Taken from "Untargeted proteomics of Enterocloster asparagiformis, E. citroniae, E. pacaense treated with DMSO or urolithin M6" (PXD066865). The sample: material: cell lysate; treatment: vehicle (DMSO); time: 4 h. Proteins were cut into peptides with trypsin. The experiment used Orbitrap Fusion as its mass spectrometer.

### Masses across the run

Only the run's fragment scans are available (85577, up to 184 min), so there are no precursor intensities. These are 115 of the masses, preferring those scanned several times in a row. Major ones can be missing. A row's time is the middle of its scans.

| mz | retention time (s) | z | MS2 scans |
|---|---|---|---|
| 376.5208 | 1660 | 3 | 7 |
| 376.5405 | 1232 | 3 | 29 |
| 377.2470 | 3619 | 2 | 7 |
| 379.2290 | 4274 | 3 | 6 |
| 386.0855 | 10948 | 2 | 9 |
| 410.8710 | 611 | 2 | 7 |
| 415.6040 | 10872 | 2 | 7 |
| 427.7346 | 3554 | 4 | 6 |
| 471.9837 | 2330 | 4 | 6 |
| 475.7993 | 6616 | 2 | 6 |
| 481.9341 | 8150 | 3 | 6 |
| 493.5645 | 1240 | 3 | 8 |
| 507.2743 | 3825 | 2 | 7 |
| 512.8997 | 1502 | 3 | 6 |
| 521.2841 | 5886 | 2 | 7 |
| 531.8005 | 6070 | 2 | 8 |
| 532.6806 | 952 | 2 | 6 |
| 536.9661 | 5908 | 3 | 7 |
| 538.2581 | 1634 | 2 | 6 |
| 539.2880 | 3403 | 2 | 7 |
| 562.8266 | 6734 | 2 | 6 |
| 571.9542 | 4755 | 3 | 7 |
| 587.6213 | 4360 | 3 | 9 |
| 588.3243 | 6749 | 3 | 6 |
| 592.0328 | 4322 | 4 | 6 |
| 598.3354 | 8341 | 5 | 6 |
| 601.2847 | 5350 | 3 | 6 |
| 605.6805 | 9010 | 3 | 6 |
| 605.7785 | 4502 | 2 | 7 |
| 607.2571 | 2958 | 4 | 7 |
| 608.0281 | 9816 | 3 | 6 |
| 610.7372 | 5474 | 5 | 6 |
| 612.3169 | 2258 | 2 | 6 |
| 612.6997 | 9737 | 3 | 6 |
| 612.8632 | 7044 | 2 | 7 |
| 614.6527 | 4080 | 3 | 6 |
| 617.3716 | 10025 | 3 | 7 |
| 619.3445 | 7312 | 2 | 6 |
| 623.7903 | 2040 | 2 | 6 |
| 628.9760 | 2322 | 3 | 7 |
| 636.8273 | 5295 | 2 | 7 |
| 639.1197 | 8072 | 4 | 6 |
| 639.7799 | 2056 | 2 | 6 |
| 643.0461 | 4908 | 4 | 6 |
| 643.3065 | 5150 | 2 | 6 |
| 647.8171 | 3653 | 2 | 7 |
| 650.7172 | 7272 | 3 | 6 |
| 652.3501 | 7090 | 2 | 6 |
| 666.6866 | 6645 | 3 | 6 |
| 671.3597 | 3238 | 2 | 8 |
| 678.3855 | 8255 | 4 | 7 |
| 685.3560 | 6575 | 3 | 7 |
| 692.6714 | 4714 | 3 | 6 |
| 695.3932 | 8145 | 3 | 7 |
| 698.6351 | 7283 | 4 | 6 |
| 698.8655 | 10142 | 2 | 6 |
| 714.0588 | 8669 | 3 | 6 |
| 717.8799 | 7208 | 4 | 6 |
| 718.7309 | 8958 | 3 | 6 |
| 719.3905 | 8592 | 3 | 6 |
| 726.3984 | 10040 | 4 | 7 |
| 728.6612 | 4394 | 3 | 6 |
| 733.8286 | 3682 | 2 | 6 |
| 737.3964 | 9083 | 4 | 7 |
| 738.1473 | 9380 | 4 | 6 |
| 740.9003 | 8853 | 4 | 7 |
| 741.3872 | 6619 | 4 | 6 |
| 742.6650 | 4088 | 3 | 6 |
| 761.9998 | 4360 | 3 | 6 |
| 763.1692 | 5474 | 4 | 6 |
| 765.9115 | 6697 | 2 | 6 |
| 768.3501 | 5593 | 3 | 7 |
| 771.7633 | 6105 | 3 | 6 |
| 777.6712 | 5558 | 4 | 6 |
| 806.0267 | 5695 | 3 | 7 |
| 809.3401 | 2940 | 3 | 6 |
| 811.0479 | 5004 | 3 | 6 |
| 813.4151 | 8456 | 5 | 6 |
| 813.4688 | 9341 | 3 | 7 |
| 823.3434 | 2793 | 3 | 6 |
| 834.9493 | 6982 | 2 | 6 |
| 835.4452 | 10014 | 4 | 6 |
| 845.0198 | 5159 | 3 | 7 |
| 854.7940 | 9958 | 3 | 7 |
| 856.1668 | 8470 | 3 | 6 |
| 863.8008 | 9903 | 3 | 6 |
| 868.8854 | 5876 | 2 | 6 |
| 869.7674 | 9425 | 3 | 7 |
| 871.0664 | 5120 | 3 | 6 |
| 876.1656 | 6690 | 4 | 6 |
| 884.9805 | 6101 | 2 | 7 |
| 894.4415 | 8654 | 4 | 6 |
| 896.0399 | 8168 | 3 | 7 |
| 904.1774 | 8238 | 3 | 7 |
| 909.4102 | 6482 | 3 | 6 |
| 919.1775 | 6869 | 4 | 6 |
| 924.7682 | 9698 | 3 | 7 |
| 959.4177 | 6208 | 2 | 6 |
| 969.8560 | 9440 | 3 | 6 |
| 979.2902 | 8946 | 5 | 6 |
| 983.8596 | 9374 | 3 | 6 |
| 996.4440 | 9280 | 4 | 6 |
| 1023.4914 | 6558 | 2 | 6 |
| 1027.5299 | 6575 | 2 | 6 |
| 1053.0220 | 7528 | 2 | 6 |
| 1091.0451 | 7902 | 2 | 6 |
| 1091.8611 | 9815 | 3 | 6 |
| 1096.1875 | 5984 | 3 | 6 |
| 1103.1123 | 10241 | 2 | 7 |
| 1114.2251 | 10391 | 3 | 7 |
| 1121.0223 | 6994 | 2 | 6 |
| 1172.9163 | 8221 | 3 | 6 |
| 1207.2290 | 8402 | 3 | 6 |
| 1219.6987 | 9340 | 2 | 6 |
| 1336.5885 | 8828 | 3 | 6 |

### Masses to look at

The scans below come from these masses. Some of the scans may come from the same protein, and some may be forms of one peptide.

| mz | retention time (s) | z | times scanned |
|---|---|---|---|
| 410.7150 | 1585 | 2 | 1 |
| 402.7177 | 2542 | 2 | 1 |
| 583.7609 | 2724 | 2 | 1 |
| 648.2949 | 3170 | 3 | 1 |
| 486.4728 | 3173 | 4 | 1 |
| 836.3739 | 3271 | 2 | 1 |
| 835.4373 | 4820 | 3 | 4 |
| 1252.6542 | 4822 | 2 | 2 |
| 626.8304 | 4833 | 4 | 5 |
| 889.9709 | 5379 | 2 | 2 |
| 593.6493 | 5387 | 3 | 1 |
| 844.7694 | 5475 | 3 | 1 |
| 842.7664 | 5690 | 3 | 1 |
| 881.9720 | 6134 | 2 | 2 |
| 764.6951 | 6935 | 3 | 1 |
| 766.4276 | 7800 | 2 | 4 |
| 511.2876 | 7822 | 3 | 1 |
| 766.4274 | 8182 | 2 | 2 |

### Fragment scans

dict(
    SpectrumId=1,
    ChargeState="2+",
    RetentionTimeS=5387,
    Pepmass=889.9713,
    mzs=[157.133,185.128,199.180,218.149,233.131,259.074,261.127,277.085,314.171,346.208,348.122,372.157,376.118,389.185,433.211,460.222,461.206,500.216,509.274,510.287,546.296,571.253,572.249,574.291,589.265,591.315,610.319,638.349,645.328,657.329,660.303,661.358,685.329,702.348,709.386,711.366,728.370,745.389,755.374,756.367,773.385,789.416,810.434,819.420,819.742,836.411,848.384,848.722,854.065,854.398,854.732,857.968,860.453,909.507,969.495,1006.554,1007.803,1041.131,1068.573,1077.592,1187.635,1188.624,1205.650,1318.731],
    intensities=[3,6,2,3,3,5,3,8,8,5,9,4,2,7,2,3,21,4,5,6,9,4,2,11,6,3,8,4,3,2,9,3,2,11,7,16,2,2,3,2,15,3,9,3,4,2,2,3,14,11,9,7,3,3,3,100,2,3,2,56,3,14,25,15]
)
Putative peptide: LAEM[Oxidation]LQAPVVTTYQAK
Chance of being right: 99%
Source protein: Glyoxylate carboligase (ABID13_002831, A0AA41K554, Enterocloster citroniae)
Annotation: 157.13 a(2) | 185.13 b(2) | 218.15 y(2) | 233.13 internal-M[Oxidation]L-28 | 259.07 internal-EM[Oxidation]-18 | 261.13 internal-M[Oxidation]L | 277.09 internal-EM[Oxidation] | 314.17 b(3) | 346.21 y(3) | 348.12 internal-AEM[Oxidation] | 389.19 internal-M[Oxidation]LQ | 433.21 a(4) | 460.22 internal-M[Oxidation]LQA | 461.21 b(4) | 509.27 y(4) | 546.30 a(5) | 574.29 b(5) | 610.32 y(5) | 638.35 b(6)-64 | 661.36 internal-PVVTTY | 702.35 b(6) | 709.39 b(7)-64 | 711.37 y(6) | 745.39 a(7) | 755.37 b(7)-18 | 773.39 b(7) | 810.43 y(7) | 857.97 precursor-64(2+) | 909.51 y(8) | 1006.55 y(9) | 1068.57 b(10) | 1077.59 y(10) | 1187.64 y(11)-18 | 1188.62 y(11)-17 | 1205.65 y(11) | 1318.73 y(12)

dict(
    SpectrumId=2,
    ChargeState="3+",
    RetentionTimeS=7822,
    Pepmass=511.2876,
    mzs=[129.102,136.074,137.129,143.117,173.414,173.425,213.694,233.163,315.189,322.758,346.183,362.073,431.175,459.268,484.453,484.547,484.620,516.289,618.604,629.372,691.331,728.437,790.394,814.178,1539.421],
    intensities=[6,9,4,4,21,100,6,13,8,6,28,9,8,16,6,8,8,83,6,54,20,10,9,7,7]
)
Putative peptide: IFLDSDLVIGIGNR
Chance of being right: 90%
Source protein: Glyoxylate carboligase (ABID13_002831, A0AA41K554, Enterocloster citroniae)
Annotation: 233.16 a(2) | 315.19 y(6)(2+) | 346.18 y(3) | 431.18 internal-LDSD | 459.27 y(4) | 516.29 y(5) | 629.37 y(6) | 691.33 b(6) | 728.44 y(7)

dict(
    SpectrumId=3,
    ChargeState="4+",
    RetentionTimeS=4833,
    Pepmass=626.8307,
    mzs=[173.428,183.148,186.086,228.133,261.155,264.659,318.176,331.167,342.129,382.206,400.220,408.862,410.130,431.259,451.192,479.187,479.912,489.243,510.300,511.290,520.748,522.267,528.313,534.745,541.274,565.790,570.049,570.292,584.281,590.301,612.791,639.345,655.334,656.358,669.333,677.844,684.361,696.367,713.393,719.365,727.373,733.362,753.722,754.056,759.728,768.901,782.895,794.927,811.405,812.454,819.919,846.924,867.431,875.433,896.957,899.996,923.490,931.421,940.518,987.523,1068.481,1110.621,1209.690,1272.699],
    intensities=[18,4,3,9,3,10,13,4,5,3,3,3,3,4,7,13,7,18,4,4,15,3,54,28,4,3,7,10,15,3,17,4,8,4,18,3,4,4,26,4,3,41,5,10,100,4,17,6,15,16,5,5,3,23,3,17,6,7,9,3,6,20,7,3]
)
Putative peptide: GGIPEDHPLNAGHVGIQVGQPIGNK
Chance of being right: 99%
Source protein: Glyoxylate carboligase (ABID13_002831, A0AA41K554, Enterocloster citroniae)
Annotation: 186.09 internal-NA | 228.13 b(3) | 261.16 y(2) | 264.66 y(5)(2+) | 318.18 y(3) | 342.13 internal-PED | 382.21 internal-VGQP | 431.26 y(4) | 479.19 internal-PEDH | 511.29 y(5)-17 | 522.27 b(16)(3+) | 528.31 y(5) | 570.05 y(22)(4+) | 590.30 internal-PLNAGH | 639.35 y(6)-17 | 684.36 y(20)(3+) | 696.37 y(7)-17 | 713.39 y(7) | 727.37 y(21)(3+) | 759.73 y(22)(3+) | 782.90 b(16)(2+) | 794.93 y(16)(2+) | 812.45 y(8) | 846.92 b(17)(2+) | 900.00 y(18)(2+) | 923.49 y(9)-17 | 940.52 y(9) | 1110.62 y(11) | 1209.69 y(12)

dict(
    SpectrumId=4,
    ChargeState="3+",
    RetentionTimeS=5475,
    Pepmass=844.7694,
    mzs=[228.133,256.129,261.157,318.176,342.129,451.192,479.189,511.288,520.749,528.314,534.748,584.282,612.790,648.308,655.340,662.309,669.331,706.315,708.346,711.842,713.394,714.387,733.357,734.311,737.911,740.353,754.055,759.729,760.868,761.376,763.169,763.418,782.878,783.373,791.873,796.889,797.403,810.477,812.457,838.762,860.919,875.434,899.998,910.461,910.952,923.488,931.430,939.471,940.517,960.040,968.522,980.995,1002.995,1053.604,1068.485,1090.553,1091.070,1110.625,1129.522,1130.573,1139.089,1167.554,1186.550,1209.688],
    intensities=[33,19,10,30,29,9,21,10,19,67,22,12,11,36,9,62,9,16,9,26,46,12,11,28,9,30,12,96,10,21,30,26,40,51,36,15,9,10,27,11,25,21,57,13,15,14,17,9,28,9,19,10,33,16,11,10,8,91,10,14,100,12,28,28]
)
Relative to scan 3, the neutral mass is about 27.99 Da heavier. Recurring here: scan 3's y(5), y(7), y(8), y(9), y(11), y(12), y(18)(2+) and y(22)(3+). Moved by the same mass, divided by the ion's charge: that scan's b(3) to 256.13, b(16)(2+) to 796.89, b(17)(2+) to 860.92.
Putative peptide: [Formyl]-GGIPEDHPLNAGHVGIQVGQPIGNK
Chance of being right: 60%
Source protein: Glyoxylate carboligase (ABID13_002831, A0AA41K554, Enterocloster citroniae), if the peptide is right
Annotation: 228.13 a(3) | 256.13 b(3) | 261.16 y(2) | 318.18 y(3) | 342.13 internal-PED | 479.19 internal-PEDH | 511.29 y(5)-17 | 520.75 b(10)-18(2+) | 528.31 y(5) | 662.31 b(13)(2+) | 706.32 a(7) | 711.84 b(14)(2+) | 713.39 y(7) | 734.31 b(7) | 737.91 y(15)(2+) | 740.35 b(15)(2+) | 759.73 y(22)(3+) | 796.89 b(16)(2+) | 812.46 y(8) | 838.76 precursor-18(3+) | 860.92 b(17)(2+) | 900.00 y(18)(2+) | 910.46 b(18)(2+) | 923.49 y(9)-17 | 940.52 y(9) | 968.52 y(19)(2+) | 1003.00 b(20)(2+) | 1053.60 y(10) | 1090.55 y(21)(2+) | 1110.63 y(11) | 1129.52 b(11) | 1130.57 y(22)-17(2+) | 1139.09 y(22)(2+) | 1186.55 b(12) | 1209.69 y(12)

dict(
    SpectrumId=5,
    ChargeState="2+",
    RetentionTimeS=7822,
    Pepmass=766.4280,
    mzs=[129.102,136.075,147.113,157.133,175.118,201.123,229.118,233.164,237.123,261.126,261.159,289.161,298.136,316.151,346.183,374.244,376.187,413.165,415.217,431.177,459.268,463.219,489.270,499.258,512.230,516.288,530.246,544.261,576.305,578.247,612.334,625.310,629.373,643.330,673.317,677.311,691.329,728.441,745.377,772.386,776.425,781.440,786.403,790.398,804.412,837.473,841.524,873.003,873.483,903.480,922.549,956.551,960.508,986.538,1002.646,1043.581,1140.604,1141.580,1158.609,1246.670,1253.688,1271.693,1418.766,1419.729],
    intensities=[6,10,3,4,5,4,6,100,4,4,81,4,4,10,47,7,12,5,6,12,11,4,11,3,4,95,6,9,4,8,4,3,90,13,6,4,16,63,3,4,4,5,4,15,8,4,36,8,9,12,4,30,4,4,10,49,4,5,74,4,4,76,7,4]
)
Same neutral mass as scan 2, in a different charge state and at about the same time. The peaks in common include that scan's b(6), y(3), y(4), y(5), y(6) and y(7).
Putative peptide: IFLDSDLVIGIGNR
Chance of being right: 99%
Source protein: Glyoxylate carboligase (ABID13_002831, A0AA41K554, Enterocloster citroniae)
Annotation: 175.12 y(1) | 201.12 internal-LD-28 | 229.12 internal-LD | 233.16 a(2) | 261.16 b(2) | 289.16 y(2) | 316.15 internal-LDS | 346.18 y(3) | 374.24 b(3) | 376.19 internal-FLD | 415.22 internal-SDLV | 431.18 internal-LDSD | 459.27 y(4) | 463.22 internal-FLDS | 489.27 b(4) | 499.26 y(5)-17 | 516.29 y(5) | 576.31 b(5) | 629.37 y(6) | 673.32 b(6)-18 | 691.33 b(6) | 728.44 y(7) | 786.40 b(7)-18 | 804.41 b(7) | 841.52 y(8) | 903.48 b(8) | 956.55 y(9) | 1043.58 y(10) | 1140.60 y(11)-18 | 1141.58 y(11)-17 | 1158.61 y(11) | 1253.69 y(12)-18 | 1271.69 y(12) | 1418.77 y(13)

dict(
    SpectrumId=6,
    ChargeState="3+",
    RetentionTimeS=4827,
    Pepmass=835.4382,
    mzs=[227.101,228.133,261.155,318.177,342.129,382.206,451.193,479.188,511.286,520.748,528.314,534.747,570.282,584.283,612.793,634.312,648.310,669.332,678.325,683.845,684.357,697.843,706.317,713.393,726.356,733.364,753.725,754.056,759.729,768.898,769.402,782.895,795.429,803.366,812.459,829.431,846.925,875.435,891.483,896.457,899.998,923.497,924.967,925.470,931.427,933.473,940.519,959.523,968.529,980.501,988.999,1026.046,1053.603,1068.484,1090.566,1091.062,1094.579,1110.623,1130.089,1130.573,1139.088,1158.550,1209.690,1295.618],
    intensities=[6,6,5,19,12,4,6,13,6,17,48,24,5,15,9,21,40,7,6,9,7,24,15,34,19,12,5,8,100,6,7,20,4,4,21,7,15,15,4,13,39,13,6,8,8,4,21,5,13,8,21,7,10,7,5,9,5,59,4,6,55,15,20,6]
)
The same neutral mass as scan 3, in a different charge state and at about the same time. The peaks in common include scan 3's y(5), y(7), y(8), y(9), y(11), y(12), y(18)(2+) and y(22)(3+).
Putative peptide: GGIPEDHPLNAGHVGIQVGQPIGNK
Chance of being right: 99%
Source protein: Glyoxylate carboligase (ABID13_002831, A0AA41K554, Enterocloster citroniae)
Annotation: 227.10 internal-PE | 228.13 b(3) | 261.16 y(2) | 318.18 y(3) | 342.13 internal-PED | 382.21 internal-VGQP | 479.19 internal-PEDH | 511.29 y(5)-17 | 528.31 y(5) | 648.31 b(13)(2+) | 697.84 b(14)(2+) | 706.32 b(7) | 713.39 y(7) | 726.36 b(15)(2+) | 759.73 y(22)(3+) | 782.90 b(16)(2+) | 795.43 y(8)-17 | 803.37 b(8) | 812.46 y(8) | 829.43 precursor-18(3+) | 846.93 b(17)(2+) | 891.48 y(18)-17(2+) | 896.46 b(18)(2+) | 900.00 y(18)(2+) | 923.50 y(9)-17 | 924.97 b(19)(2+) | 925.47 b(19)(2+) iso1 | 940.52 y(9) | 968.53 y(19)(2+) | 989.00 b(20)(2+) | 1026.05 y(20)(2+) | 1053.60 y(10) | 1090.57 y(21)(2+) | 1091.06 y(21)(2+) iso1 | 1110.62 y(11) | 1130.09 y(22)-18(2+) | 1130.57 y(22)-17(2+) | 1139.09 y(22)(2+) | 1158.55 b(12) | 1209.69 y(12) | 1295.62 b(13)

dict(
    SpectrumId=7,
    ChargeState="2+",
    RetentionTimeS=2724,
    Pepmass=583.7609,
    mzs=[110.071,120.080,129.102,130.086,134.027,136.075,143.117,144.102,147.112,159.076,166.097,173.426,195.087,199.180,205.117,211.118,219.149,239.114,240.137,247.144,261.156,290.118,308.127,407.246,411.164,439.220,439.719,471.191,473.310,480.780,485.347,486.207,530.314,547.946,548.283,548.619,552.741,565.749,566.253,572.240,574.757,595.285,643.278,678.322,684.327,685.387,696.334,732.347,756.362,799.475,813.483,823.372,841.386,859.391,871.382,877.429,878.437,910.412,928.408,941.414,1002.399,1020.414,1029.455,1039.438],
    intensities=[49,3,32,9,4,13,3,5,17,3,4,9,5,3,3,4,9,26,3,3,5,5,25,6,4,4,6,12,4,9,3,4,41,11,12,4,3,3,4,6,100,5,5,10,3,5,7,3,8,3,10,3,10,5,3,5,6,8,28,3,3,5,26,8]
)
Putative peptide: HTGDLATYC[+58.0055]K
Chance of being right: 90%
Source protein: Glyoxylate carboligase (ABID13_002831, A0AA41K554, Enterocloster citroniae)
Annotation: 110.07 H immonium | 129.10 y(1)-18 | 130.09 y(1)-17 | 136.08 Y immonium | 147.11 y(1) | 159.08 internal-TG | 211.12 a(2) | 239.11 b(2) | 290.12 y(2)-18 | 308.13 y(2) | 411.16 b(4) | 471.19 y(3) | 572.24 y(4) | 574.76 precursor-18(2+) | 595.29 b(6) | 643.28 y(5) | 678.32 b(7)-18 | 696.33 b(7) | 756.36 y(6) | 841.39 b(8)-18 | 859.39 b(8) | 871.38 y(7) | 910.41 y(8)-18 | 928.41 y(8) | 1002.40 b(9)-18 | 1020.41 b(9) | 1029.46 y(9)

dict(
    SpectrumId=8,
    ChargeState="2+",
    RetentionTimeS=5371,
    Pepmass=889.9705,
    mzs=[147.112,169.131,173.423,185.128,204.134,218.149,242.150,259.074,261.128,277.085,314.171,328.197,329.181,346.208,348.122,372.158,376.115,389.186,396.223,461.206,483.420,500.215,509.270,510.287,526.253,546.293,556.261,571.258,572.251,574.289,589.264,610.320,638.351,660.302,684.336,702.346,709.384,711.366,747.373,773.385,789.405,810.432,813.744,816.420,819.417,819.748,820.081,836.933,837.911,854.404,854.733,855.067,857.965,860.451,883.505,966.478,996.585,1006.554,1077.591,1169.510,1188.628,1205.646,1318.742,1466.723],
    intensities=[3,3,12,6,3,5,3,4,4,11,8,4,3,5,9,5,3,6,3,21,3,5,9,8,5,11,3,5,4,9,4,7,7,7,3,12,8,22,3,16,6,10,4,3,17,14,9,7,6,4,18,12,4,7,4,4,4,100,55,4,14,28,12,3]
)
The same precursor as scan 1 and at about the same time. The peaks in common include that scan's y(4), y(5), y(6), y(7), y(9), y(10), y(11) and y(12).
Putative peptide: LAEM[Oxidation]LQAPVVTTYQAK
Chance of being right: 99%
Source protein: Glyoxylate carboligase (ABID13_002831, A0AA41K554, Enterocloster citroniae)
Annotation: 147.11 y(1) | 185.13 b(2) | 218.15 y(2) | 242.15 internal-LQ | 259.07 internal-EM[Oxidation]-18 | 261.13 internal-M[Oxidation]L | 277.09 internal-EM[Oxidation] | 314.17 b(3) | 328.20 y(3)-18 | 329.18 y(3)-17 | 346.21 y(3) | 348.12 internal-AEM[Oxidation] | 389.19 internal-M[Oxidation]LQ | 396.22 internal-QAPV | 461.21 b(4) | 509.27 y(4) | 510.29 b(5)-64 | 546.29 a(5) | 574.29 b(5) | 610.32 y(5) | 638.35 b(6)-64 | 684.34 b(6)-18 | 702.35 b(6) | 709.38 b(7)-64 | 711.37 y(6) | 773.39 b(7) | 810.43 y(7) | 857.97 precursor-64(2+) | 1006.55 y(9) | 1077.59 y(10) | 1188.63 y(11)-17 | 1205.65 y(11) | 1318.74 y(12)

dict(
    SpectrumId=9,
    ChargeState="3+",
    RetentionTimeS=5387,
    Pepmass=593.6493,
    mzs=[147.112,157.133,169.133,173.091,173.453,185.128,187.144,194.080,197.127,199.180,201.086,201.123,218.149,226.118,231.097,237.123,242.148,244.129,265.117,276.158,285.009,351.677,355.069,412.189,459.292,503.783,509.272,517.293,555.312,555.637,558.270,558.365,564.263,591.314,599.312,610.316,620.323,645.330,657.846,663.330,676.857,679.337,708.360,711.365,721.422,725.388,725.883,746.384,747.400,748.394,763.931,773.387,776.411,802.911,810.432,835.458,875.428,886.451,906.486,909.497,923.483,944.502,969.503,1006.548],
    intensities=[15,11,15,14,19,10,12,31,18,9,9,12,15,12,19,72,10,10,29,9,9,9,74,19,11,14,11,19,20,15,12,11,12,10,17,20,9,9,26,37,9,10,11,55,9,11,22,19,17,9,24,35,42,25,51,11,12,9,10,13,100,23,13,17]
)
Same neutral mass as scan 8, in a different charge state and at about the same time. Shared peaks include that scan's b(7), y(1), y(2), y(4), y(5), y(6), y(7) and y(9).
Putative peptide: LAEM[Oxidation]LQAPVVTTYQAK
Chance of being right: 99%
Source protein: Glyoxylate carboligase (ABID13_002831, A0AA41K554, Enterocloster citroniae)
Annotation: 147.11 y(1) | 157.13 a(2) | 185.13 b(2) | 201.12 y(2)-17 | 218.15 y(2) | 503.78 y(9)(2+) | 509.27 y(4) | 610.32 y(5) | 711.37 y(6) | 773.39 b(7) | 810.43 y(7) | 909.50 y(8) | 969.50 b(9) | 1006.55 y(9)

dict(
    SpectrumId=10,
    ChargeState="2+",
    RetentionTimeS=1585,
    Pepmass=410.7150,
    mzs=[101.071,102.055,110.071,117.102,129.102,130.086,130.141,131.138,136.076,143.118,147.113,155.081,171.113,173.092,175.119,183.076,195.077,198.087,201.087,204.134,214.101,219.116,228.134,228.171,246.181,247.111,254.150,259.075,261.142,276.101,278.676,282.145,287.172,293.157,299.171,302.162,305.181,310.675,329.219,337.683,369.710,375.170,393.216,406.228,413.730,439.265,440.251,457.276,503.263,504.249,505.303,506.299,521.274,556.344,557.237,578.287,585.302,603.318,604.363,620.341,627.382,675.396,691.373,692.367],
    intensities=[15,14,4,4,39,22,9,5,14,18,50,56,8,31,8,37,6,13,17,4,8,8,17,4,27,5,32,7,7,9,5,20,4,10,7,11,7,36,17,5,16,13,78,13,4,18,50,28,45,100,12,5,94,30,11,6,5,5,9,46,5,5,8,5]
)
Putative peptide: EAVQM[Oxidation]VK
Chance of being right: 99%
Source protein: Glyoxylate carboligase (ABID13_002831, A0AA41K554, Enterocloster citroniae)
Annotation: 101.07 Q immonium | 102.06 a(1) | 129.10 y(1)-18 | 130.09 y(1)-17 | 143.12 internal-AV-28 | 147.11 y(1) | 171.11 internal-AV | 173.09 a(2) | 183.08 b(2)-18 | 201.09 b(2) | 219.12 internal-M[Oxidation]V-28 | 228.13 internal-VQ | 228.17 y(2)-18 | 246.18 y(2) | 247.11 internal-M[Oxidation]V | 261.14 y(4)(2+) | 276.10 internal-QM[Oxidation] | 278.68 y(5)-64(2+) | 282.15 b(3)-18 | 299.17 internal-AVQ | 302.16 y(5)-17(2+) | 310.68 y(5)(2+) | 329.22 y(3)-64 | 337.68 y(6)-17(2+) | 375.17 internal-VQM[Oxidation] | 393.22 y(3) | 457.28 y(4)-64 | 503.26 y(4)-18 | 504.25 y(4)-17 | 521.27 y(4) | 556.34 y(5)-64 | 557.24 b(5)-18 | 603.32 y(5)-17 | 620.34 y(5) | 627.38 y(6)-64 | 691.37 y(6)

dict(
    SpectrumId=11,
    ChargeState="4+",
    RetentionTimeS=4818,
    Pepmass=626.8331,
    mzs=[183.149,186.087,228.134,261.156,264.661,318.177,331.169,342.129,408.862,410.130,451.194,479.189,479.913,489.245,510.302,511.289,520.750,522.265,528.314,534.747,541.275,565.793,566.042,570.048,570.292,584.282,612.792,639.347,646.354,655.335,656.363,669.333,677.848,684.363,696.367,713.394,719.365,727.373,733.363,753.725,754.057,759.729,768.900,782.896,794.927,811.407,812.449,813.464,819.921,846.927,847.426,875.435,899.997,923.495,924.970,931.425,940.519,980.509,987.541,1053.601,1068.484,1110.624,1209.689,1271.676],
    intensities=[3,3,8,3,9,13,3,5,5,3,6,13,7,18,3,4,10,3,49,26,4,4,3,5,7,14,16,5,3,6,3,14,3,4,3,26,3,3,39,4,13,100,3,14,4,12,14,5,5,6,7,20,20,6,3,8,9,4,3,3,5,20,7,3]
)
Same precursor as scan 3 and at about the same time. The peaks in common include scan 3's y(11), y(12), y(16)(2+), y(18)(2+), y(20)(3+), y(21)(3+), y(22)(3+) and y(22)(4+).
Putative peptide: GGIPEDHPLNAGHVGIQVGQPIGNK
Chance of being right: 99%
Source protein: Glyoxylate carboligase (ABID13_002831, A0AA41K554, Enterocloster citroniae)
Annotation: 186.09 internal-NA | 228.13 b(3) | 261.16 y(2) | 264.66 y(5)(2+) | 318.18 y(3) | 342.13 internal-PED | 479.19 internal-PEDH | 511.29 y(5)-17 | 522.27 b(16)(3+) | 528.31 y(5) | 570.05 y(22)(4+) | 639.35 y(6)-17 | 684.36 y(20)(3+) | 696.37 y(7)-17 | 713.39 y(7) | 727.37 y(21)(3+) | 759.73 y(22)(3+) | 782.90 b(16)(2+) | 794.93 y(16)(2+) | 846.93 b(17)(2+) | 847.43 b(17)(2+) iso1 | 900.00 y(18)(2+) | 923.50 y(9)-17 | 924.97 b(19)(2+) | 940.52 y(9) | 1053.60 y(10) | 1110.62 y(11) | 1209.69 y(12)

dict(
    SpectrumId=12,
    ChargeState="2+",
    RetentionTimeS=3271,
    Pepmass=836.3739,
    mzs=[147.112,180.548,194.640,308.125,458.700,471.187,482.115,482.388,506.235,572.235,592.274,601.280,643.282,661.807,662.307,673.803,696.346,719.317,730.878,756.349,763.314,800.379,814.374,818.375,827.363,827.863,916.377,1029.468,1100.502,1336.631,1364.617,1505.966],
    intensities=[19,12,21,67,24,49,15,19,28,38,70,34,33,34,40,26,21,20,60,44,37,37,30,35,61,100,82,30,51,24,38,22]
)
Against scan 7, this peptide measures about 505.23 Da heavier. The peaks in common include scan 7's y(1), y(2), y(3), y(4), y(5) and y(6). Moved by the same mass: that scan's b(4) to 916.38 (b(8) here), b(6) to 1100.50 (b(10) here), b(8) to 1364.62 (b(12) here).
Putative peptide: FSDRHTGDLATYC[+58.0055]K
Chance of being right: 90%
Source protein: Glyoxylate carboligase (ABID13_002831, A0AA41K554, Enterocloster citroniae)
Annotation: 147.11 y(1) | 308.13 y(2) | 458.70 b(8)(2+) | 471.19 y(3) | 506.24 b(4) | 572.24 y(4) | 592.27 b(11)-18(2+) | 601.28 b(11)(2+) | 643.28 y(5) | 661.81 y(11)(2+) | 662.31 y(11)(2+) iso1 | 673.80 b(12)-18(2+) | 719.32 y(12)(2+) | 756.35 y(6) | 763.31 b(13)(2+) | 827.36 precursor-18(2+) | 827.86 precursor-17(2+) | 916.38 b(8) | 1029.47 b(9) | 1100.50 b(10) | 1364.62 b(12)

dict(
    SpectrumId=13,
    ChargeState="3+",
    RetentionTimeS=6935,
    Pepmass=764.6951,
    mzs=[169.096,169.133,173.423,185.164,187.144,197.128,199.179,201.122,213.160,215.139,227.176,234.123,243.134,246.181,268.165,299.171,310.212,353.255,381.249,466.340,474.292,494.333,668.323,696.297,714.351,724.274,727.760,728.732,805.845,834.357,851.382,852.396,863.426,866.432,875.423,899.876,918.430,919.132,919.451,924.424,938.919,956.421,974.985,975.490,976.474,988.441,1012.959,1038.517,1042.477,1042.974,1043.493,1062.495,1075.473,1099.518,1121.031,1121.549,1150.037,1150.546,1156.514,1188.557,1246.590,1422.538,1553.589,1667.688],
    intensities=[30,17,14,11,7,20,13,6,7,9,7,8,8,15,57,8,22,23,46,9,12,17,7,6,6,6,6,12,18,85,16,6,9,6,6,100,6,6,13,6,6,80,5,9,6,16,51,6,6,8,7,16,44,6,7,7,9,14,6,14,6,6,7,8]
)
Putative peptide: APVIIMGGGC[+58.0055]FISHC[+58.0055]TDEVVK
Chance of being right: 90%
Source protein: Glyoxylate carboligase (ABID13_002831, A0AA41K554, Enterocloster citroniae)
Annotation: 169.10 b(2) | 169.13 internal-PV-28 | 185.16 internal-VI-28 | 197.13 internal-PV | 199.18 internal-II-28 | 201.12 internal-IS | 213.16 internal-VI | 227.18 internal-II | 246.18 y(2) | 268.17 b(3) | 310.21 internal-PVI | 353.26 a(4) | 381.25 b(4) | 466.34 a(5) | 474.29 y(4) | 494.33 b(5) | 668.32 y(11)(2+) | 805.85 y(14)(2+) | 834.36 y(15)(2+) | 851.38 y(7) | 899.88 y(16)(2+) | 956.42 y(17)(2+) | 988.44 y(8) | 1012.96 y(18)(2+) | 1062.50 y(19)(2+) | 1075.47 y(9) | 1188.56 y(10)

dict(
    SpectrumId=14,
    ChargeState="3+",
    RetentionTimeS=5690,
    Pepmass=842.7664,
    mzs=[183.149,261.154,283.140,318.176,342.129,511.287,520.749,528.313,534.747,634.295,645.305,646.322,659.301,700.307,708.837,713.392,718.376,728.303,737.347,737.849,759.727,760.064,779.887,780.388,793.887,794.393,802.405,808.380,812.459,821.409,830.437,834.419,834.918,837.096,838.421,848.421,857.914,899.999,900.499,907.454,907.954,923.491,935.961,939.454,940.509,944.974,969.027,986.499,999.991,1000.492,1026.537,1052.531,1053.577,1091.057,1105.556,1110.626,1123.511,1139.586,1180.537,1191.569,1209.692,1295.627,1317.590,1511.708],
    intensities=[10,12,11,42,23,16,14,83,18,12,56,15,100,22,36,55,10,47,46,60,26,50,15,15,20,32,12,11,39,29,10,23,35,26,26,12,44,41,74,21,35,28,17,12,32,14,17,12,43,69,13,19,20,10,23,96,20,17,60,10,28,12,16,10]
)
Relative to scan 11, this peptide measures about 21.97 Da heavier. The peaks in common include scan 11's y(2), y(3), y(5), y(7), y(9), y(11), y(12) and y(18)(2+). Shifted by that mass, divided by the ion's charge: scan 11's b(16)(2+) to 793.89, b(17)(2+) to 857.91, b(19)(2+) to 935.96.
Putative peptide: GGIPEDHPLNAGHVGIQVGQPIGNK plus a sodium ion in place of a proton (+21.982 Da), site not determined
Chance of being right: 90%
Source protein: Glyoxylate carboligase (ABID13_002831, A0AA41K554, Enterocloster citroniae)
Annotation: 261.15 y(2) | 283.14 internal-GQP | 318.18 y(3) | 511.29 y(5)-17 | 528.31 y(5) | 659.30 b(13)(2+) | 700.31 a(7) | 708.84 b(14)(2+) | 713.39 y(7) | 728.30 b(7) | 737.35 b(15)(2+) | 737.85 b(15)(2+) iso1 | 793.89 b(16)(2+) | 794.39 b(16)(2+) iso1 | 812.46 y(8) | 837.10 precursor-17(3+) | 857.91 b(17)(2+) | 900.00 y(18)(2+) | 900.50 y(18)(2+) iso1 | 907.45 b(18)(2+) | 907.95 b(18)(2+) iso1 | 923.49 y(9)-17 | 935.96 b(19)(2+) | 940.51 y(9) | 999.99 b(20)(2+) | 1000.49 b(20)(2+) iso1 | 1110.63 y(11) | 1123.51 b(11) | 1180.54 b(12) | 1209.69 y(12) | 1317.59 b(13)

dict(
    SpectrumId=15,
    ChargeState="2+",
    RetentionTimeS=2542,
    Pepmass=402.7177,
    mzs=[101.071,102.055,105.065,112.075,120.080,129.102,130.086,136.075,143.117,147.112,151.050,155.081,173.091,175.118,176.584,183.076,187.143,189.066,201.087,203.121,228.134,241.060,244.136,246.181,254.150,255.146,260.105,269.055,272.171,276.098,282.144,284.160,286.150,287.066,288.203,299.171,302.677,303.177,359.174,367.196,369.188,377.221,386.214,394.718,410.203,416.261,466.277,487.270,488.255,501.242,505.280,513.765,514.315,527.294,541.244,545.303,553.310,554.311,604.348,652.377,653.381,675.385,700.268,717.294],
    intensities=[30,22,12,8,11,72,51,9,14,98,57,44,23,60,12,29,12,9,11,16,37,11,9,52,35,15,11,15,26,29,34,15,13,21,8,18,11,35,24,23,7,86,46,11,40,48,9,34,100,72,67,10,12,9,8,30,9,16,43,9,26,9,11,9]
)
Relative to scan 10, this peptide measures about 15.99 Da lighter. The peaks in common include scan 10's b(2), y(1) and y(2). Shifted by that mass, divided by the ion's charge: scan 10's y(3) to 377.22, y(4) to 505.28, y(5) to 604.35, y(5)(2+) to 302.68, y(6) to 675.39.
Putative peptide: EAVQMVK
Chance of being right: 99%
Source protein: Glyoxylate carboligase (ABID13_002831, A0AA41K554, Enterocloster citroniae)
Annotation: 101.07 Q immonium | 102.06 a(1) | 129.10 y(1)-18 | 130.09 y(1)-17 | 147.11 y(1) | 173.09 a(2) | 183.08 b(2)-18 | 201.09 b(2) | 246.18 y(2) | 282.14 b(3)-18 | 299.17 internal-AVQ | 302.68 y(5)(2+) | 359.17 internal-VQM | 377.22 y(3) | 410.20 b(4)-18 | 487.27 y(4)-18 | 488.26 y(4)-17 | 505.28 y(4) | 541.24 b(5)-18 | 604.35 y(5) | 675.39 y(6)

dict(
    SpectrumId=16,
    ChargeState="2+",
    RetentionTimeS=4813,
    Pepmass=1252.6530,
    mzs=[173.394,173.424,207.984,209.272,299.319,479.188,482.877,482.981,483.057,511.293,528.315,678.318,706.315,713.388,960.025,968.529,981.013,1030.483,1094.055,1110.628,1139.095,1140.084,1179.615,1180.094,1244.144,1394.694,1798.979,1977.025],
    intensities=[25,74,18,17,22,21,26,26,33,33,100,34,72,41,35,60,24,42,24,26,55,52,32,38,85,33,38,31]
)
Same neutral mass as scan 6, at another charge and at about the same time. Recurring here: that scan's b(7), y(5), y(7), y(11), y(19)(2+) and y(22)(2+).
Putative peptide: GGIPEDHPLNAGHVGIQVGQPIGNK
Chance of being right: 90%
Source protein: Glyoxylate carboligase (ABID13_002831, A0AA41K554, Enterocloster citroniae)
Annotation: 479.19 internal-PEDH | 511.29 y(5)-17 | 528.32 y(5) | 678.32 a(7) | 706.32 b(7) | 713.39 y(7) | 960.03 y(19)-17(2+) | 968.53 y(19)(2+) | 1030.48 b(10) | 1094.06 b(22)(2+) | 1110.63 y(11) | 1139.10 y(22)(2+) | 1179.62 b(24)(2+) | 1244.14 precursor-17(2+) | 1394.69 b(14) | 1798.98 y(18) | 1977.03 b(20)

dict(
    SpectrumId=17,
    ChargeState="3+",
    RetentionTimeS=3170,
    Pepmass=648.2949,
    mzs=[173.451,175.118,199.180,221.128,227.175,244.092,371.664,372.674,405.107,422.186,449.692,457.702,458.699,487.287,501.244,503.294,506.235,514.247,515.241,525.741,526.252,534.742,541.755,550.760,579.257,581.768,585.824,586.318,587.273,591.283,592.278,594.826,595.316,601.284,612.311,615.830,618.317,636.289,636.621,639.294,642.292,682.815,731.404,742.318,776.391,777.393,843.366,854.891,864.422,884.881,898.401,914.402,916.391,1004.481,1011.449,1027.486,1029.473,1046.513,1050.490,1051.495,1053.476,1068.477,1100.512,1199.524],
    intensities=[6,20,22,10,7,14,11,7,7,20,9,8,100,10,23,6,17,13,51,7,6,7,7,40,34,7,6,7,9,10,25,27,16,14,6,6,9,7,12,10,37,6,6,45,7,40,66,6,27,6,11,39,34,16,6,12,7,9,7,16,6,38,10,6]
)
Compared with scan 12, this peptide measures about 271.13 Da heavier. Recurring here: scan 12's b(4), b(8), b(8)(2+), b(9), b(10) and b(11)(2+). Moved by the same mass: scan 12's y(2) to 579.26 (y(4) here), y(3) to 742.32 (y(5) here), y(4) to 843.37 (y(6) here), y(5) to 914.40 (y(7) here), y(6) to 1027.49 (y(8) here).
Putative peptide: FSDRHTGDLATYC[+58.0055]KDR
Chance of being right: 90%
Source protein: Glyoxylate carboligase (ABID13_002831, A0AA41K554, Enterocloster citroniae)
Annotation: 175.12 y(1) | 371.66 y(5)(2+) | 372.67 b(6)(2+) | 422.19 y(6)(2+) | 449.69 b(8)-18(2+) | 457.70 y(7)(2+) | 458.70 b(8)(2+) | 506.24 b(4) | 514.25 y(8)(2+) | 515.24 b(9)(2+) | 541.76 b(10)-18(2+) | 550.76 b(10)(2+) | 579.26 y(4) | 592.28 b(11)-18(2+) | 601.28 b(11)(2+) | 642.29 precursor-18(3+) | 682.82 b(12)(2+) | 742.32 y(5) | 843.37 y(6) | 854.89 y(14)(2+) | 884.88 b(15)(2+) | 898.40 y(15)(2+) | 914.40 y(7) | 916.39 b(8) | 1027.49 y(8) | 1029.47 b(9) | 1100.51 b(10) | 1199.52 y(10)

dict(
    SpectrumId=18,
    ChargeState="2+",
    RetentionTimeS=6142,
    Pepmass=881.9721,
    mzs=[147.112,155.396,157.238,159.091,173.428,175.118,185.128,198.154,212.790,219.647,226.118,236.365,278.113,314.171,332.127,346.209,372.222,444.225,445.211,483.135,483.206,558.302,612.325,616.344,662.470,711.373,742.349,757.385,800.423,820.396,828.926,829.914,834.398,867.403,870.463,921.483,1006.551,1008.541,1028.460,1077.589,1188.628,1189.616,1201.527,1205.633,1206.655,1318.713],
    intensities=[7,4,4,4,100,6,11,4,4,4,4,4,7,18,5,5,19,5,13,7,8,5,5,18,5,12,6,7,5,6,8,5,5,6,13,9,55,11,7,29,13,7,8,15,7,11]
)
Against scan 9, the neutral mass is about 16.00 Da lighter. Shared peaks include scan 9's b(2), y(1), y(6) and y(9). Moved by the same mass: scan 9's b(7) to 757.39.
Putative peptide: LAEMLQAPVVTTYQAK
Chance of being right: 99%
Source protein: Glyoxylate carboligase (ABID13_002831, A0AA41K554, Enterocloster citroniae)
Annotation: 147.11 y(1) | 185.13 b(2) | 314.17 b(3) | 332.13 internal-AEM | 346.21 y(3) | 444.23 internal-MLQA | 445.21 b(4) | 558.30 b(5) | 711.37 y(6) | 757.39 b(7) | 1006.55 y(9) | 1077.59 y(10) | 1188.63 y(11)-17 | 1205.63 y(11) | 1318.71 y(12)

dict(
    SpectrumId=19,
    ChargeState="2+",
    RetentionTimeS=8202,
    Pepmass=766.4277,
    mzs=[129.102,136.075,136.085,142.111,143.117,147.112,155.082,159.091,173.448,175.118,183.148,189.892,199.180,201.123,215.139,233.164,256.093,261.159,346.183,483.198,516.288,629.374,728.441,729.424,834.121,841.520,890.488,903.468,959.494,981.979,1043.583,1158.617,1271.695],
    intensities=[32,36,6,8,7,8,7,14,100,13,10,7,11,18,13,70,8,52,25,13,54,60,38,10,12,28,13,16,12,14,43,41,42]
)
Same neutral mass as scan 2, in a different charge state, but 6 min later. Recurring here: scan 2's y(3), y(5), y(6) and y(7).
Putative peptide: IFLDSDLVIGIGNR
Chance of being right: 99%
Source protein: Glyoxylate carboligase (ABID13_002831, A0AA41K554, Enterocloster citroniae)
Annotation: 175.12 y(1) | 233.16 a(2) | 261.16 b(2) | 346.18 y(3) | 516.29 y(5) | 629.37 y(6) | 728.44 y(7) | 841.52 y(8) | 1043.58 y(10) | 1158.62 y(11) | 1271.70 y(12)

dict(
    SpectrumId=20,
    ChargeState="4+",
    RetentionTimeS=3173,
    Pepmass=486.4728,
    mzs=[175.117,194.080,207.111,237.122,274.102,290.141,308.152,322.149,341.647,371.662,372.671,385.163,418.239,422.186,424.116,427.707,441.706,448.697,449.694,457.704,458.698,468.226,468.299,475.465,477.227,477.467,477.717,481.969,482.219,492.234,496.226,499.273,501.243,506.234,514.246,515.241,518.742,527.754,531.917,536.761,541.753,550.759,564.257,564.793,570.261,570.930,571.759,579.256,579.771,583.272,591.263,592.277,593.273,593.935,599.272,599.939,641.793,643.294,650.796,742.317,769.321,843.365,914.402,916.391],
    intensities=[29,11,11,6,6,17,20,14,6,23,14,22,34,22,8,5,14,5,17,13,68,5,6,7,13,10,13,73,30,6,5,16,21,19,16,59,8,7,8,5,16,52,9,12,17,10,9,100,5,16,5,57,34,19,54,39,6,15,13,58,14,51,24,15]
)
Same neutral mass as scan 17, in a different charge state and at about the same time. Recurring here: that scan's y(4), y(5), y(5)(2+), y(6), y(6)(2+), y(7), y(7)(2+) and y(8)(2+).
Putative peptide: FSDRHTGDLATYC[+58.0055]KDR
Chance of being right: 90%
Source protein: Glyoxylate carboligase (ABID13_002831, A0AA41K554, Enterocloster citroniae)
Annotation: 175.12 y(1) | 207.11 a(2) | 274.10 internal-TGD | 290.14 y(2) | 322.15 b(5)(2+) | 371.66 y(5)(2+) | 372.67 b(6)(2+) | 418.24 y(3) | 422.19 y(6)(2+) | 448.70 y(7)-18(2+) | 449.69 b(8)-18(2+) | 457.70 y(7)(2+) | 458.70 b(8)(2+) | 481.97 precursor-18(4+) | 482.22 precursor-17(4+) | 496.23 internal-SDRH | 506.23 b(4) | 514.25 y(8)(2+) | 515.24 b(9)(2+) | 531.92 y(13)(3+) | 541.75 b(10)-18(2+) | 550.76 b(10)(2+) | 570.26 y(14)(3+) | 571.76 y(9)(2+) | 579.26 y(4) | 591.26 y(10)-18(2+) | 592.28 b(11)-18(2+) | 599.27 y(15)(3+) | 641.79 y(11)-18(2+) | 643.29 b(5) | 650.80 y(11)(2+) | 742.32 y(5) | 843.37 y(6) | 914.40 y(7) | 916.39 b(8)

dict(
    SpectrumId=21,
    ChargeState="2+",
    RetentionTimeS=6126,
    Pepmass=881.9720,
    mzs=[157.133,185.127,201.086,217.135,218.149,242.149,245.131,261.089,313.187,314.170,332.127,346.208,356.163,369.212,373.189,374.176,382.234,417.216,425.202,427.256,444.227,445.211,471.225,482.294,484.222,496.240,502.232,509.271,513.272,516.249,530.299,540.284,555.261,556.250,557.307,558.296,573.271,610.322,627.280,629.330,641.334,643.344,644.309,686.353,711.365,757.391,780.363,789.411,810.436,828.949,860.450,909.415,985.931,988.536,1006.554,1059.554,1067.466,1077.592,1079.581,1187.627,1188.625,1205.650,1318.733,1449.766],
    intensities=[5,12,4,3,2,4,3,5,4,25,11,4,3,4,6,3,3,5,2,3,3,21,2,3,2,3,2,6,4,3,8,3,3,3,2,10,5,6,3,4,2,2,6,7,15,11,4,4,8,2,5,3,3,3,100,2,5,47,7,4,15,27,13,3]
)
Same precursor as scan 18 and at about the same time. Shared peaks include that scan's b(5), b(7), y(3), y(6), y(9), y(10), y(11) and y(12).
Putative peptide: LAEMLQAPVVTTYQAK
Chance of being right: 99%
Source protein: Glyoxylate carboligase (ABID13_002831, A0AA41K554, Enterocloster citroniae)
Annotation: 157.13 a(2) | 185.13 b(2) | 201.09 internal-AE | 217.14 internal-ML-28 | 218.15 y(2) | 242.15 internal-LQ | 245.13 internal-ML | 261.09 internal-EM | 313.19 internal-LQA | 314.17 b(3) | 332.13 internal-AEM | 346.21 y(3) | 356.16 internal-EML-18 | 373.19 internal-MLQ | 374.18 internal-EML | 417.22 a(4) | 444.23 internal-MLQA | 445.21 b(4) | 502.23 internal-EMLQ | 509.27 y(4) | 530.30 y(10)-18(2+) | 540.28 b(5)-18 | 558.30 b(5) | 610.32 y(5) | 686.35 b(6) | 711.37 y(6) | 757.39 b(7) | 810.44 y(7) | 988.54 y(9)-18 | 1006.55 y(9) | 1077.59 y(10) | 1188.63 y(11)-17 | 1205.65 y(11) | 1318.73 y(12) | 1449.77 y(13)

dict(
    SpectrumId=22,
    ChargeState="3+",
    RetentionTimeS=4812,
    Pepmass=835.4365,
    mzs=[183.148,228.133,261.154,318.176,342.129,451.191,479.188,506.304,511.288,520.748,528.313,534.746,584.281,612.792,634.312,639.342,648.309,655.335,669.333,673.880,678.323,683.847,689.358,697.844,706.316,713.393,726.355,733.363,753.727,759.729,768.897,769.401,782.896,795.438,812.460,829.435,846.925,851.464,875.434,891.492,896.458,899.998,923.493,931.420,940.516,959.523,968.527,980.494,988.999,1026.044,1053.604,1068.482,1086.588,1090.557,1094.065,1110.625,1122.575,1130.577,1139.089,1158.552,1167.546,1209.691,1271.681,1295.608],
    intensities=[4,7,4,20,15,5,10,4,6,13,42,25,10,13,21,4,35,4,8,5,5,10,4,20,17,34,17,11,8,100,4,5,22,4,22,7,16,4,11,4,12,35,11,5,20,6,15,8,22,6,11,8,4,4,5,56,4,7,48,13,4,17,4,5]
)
Same neutral mass as scan 16, in a different charge state and at about the same time. The peaks in common include that scan's b(7), b(22)(2+), y(5), y(7), y(11), y(19)(2+) and y(22)(2+).
Putative peptide: GGIPEDHPLNAGHVGIQVGQPIGNK
Chance of being right: 99%
Source protein: Glyoxylate carboligase (ABID13_002831, A0AA41K554, Enterocloster citroniae)
Annotation: 228.13 b(3) | 261.15 y(2) | 318.18 y(3) | 342.13 internal-PED | 479.19 internal-PEDH | 511.29 y(5)-17 | 528.31 y(5) | 639.34 y(6)-17 | 648.31 b(13)(2+) | 673.88 y(13)(2+) | 678.32 a(7) | 697.84 b(14)(2+) | 706.32 b(7) | 713.39 y(7) | 726.36 b(15)(2+) | 759.73 y(22)(3+) | 782.90 b(16)(2+) | 795.44 y(8)-17 | 812.46 y(8) | 829.44 precursor-18(3+) | 846.93 b(17)(2+) | 851.46 y(17)(2+) | 891.49 y(18)-17(2+) | 896.46 b(18)(2+) | 900.00 y(18)(2+) | 923.49 y(9)-17 | 940.52 y(9) | 968.53 y(19)(2+) | 980.49 b(20)-17(2+) | 989.00 b(20)(2+) | 1026.04 y(20)(2+) | 1053.60 y(10) | 1090.56 y(21)(2+) | 1094.07 b(22)(2+) | 1110.63 y(11) | 1122.58 b(23)(2+) | 1130.58 y(22)-17(2+) | 1139.09 y(22)(2+) | 1158.55 b(12) | 1209.69 y(12) | 1295.61 b(13)

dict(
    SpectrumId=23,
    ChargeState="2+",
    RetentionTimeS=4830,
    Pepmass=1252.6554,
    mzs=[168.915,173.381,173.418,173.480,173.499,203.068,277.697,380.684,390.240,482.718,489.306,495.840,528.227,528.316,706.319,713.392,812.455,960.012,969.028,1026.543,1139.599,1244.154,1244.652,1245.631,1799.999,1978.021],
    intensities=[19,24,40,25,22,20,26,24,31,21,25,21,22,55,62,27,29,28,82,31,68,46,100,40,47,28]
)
Same neutral mass as scan 3, at another charge and at about the same time. The peaks in common include scan 3's y(5), y(7) and y(8).
Putative peptide: GGIPEDHPLNAGHVGIQVGQPIGNK
Chance of being right: 60%
Source protein: Glyoxylate carboligase (ABID13_002831, A0AA41K554, Enterocloster citroniae), if the peptide is right
Annotation: 528.32 y(5) | 706.32 b(7) | 713.39 y(7) | 812.46 y(8) | 960.01 y(19)-17(2+) | 1244.15 precursor-17(2+) | 1244.65 precursor-17(2+) iso1

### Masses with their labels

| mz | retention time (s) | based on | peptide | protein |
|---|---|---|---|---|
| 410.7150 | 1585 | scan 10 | EAVQM[Oxidation]VK | Glyoxylate carboligase (A0AA41K554) |
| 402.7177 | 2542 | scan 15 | EAVQMVK | Glyoxylate carboligase (A0AA41K554) |
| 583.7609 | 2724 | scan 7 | HTGDLATYC[+58.0055]K | Glyoxylate carboligase (A0AA41K554) |
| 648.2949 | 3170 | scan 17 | FSDRHTGDLATYC[+58.0055]KDR | Glyoxylate carboligase (A0AA41K554) |
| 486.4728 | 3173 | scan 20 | FSDRHTGDLATYC[+58.0055]KDR | Glyoxylate carboligase (A0AA41K554) |
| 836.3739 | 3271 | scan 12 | FSDRHTGDLATYC[+58.0055]K | Glyoxylate carboligase (A0AA41K554) |
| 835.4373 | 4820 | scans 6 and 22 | GGIPEDHPLNAGHVGIQVGQPIGNK | Glyoxylate carboligase (A0AA41K554) |
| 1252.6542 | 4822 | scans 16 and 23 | GGIPEDHPLNAGHVGIQVGQPIGNK | Glyoxylate carboligase (A0AA41K554) |
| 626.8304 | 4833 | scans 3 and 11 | GGIPEDHPLNAGHVGIQVGQPIGNK | Glyoxylate carboligase (A0AA41K554) |
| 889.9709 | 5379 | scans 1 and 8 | LAEM[Oxidation]LQAPVVTTYQAK | Glyoxylate carboligase (A0AA41K554) |
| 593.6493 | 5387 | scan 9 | LAEM[Oxidation]LQAPVVTTYQAK | Glyoxylate carboligase (A0AA41K554) |
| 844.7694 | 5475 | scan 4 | [Formyl]-GGIPEDHPLNAGHVGIQVGQPIGNK (uncertain) | Glyoxylate carboligase (A0AA41K554), if the peptide is right |
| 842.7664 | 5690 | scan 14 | GGIPEDHPLNAGHVGIQVGQPIGNK with a sodium ion in place of a proton (+21.982 Da) (unlocalised) | Glyoxylate carboligase (A0AA41K554) |
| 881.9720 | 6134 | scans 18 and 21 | LAEMLQAPVVTTYQAK | Glyoxylate carboligase (A0AA41K554) |
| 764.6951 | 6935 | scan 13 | APVIIMGGGC[+58.0055]FISHC[+58.0055]TDEVVK | Glyoxylate carboligase (A0AA41K554) |
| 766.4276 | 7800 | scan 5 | IFLDSDLVIGIGNR | Glyoxylate carboligase (A0AA41K554) |
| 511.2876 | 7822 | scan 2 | IFLDSDLVIGIGNR | Glyoxylate carboligase (A0AA41K554) |
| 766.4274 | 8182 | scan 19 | IFLDSDLVIGIGNR | Glyoxylate carboligase (A0AA41K554) |

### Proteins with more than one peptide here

- Scans 1, 2, 3, 5, 6, 7, 8, 9, 10, 11, 12, 13, 14, 15, 16, 17, 18, 19, 20, 21 and 22: 8 peptides of Glyoxylate carboligase (ABID13_002831, A0AA41K554, Enterocloster citroniae). These scans cover residues 192-198 and 202-293 of its 564 residues. Scans 4 and 23 may belong here too.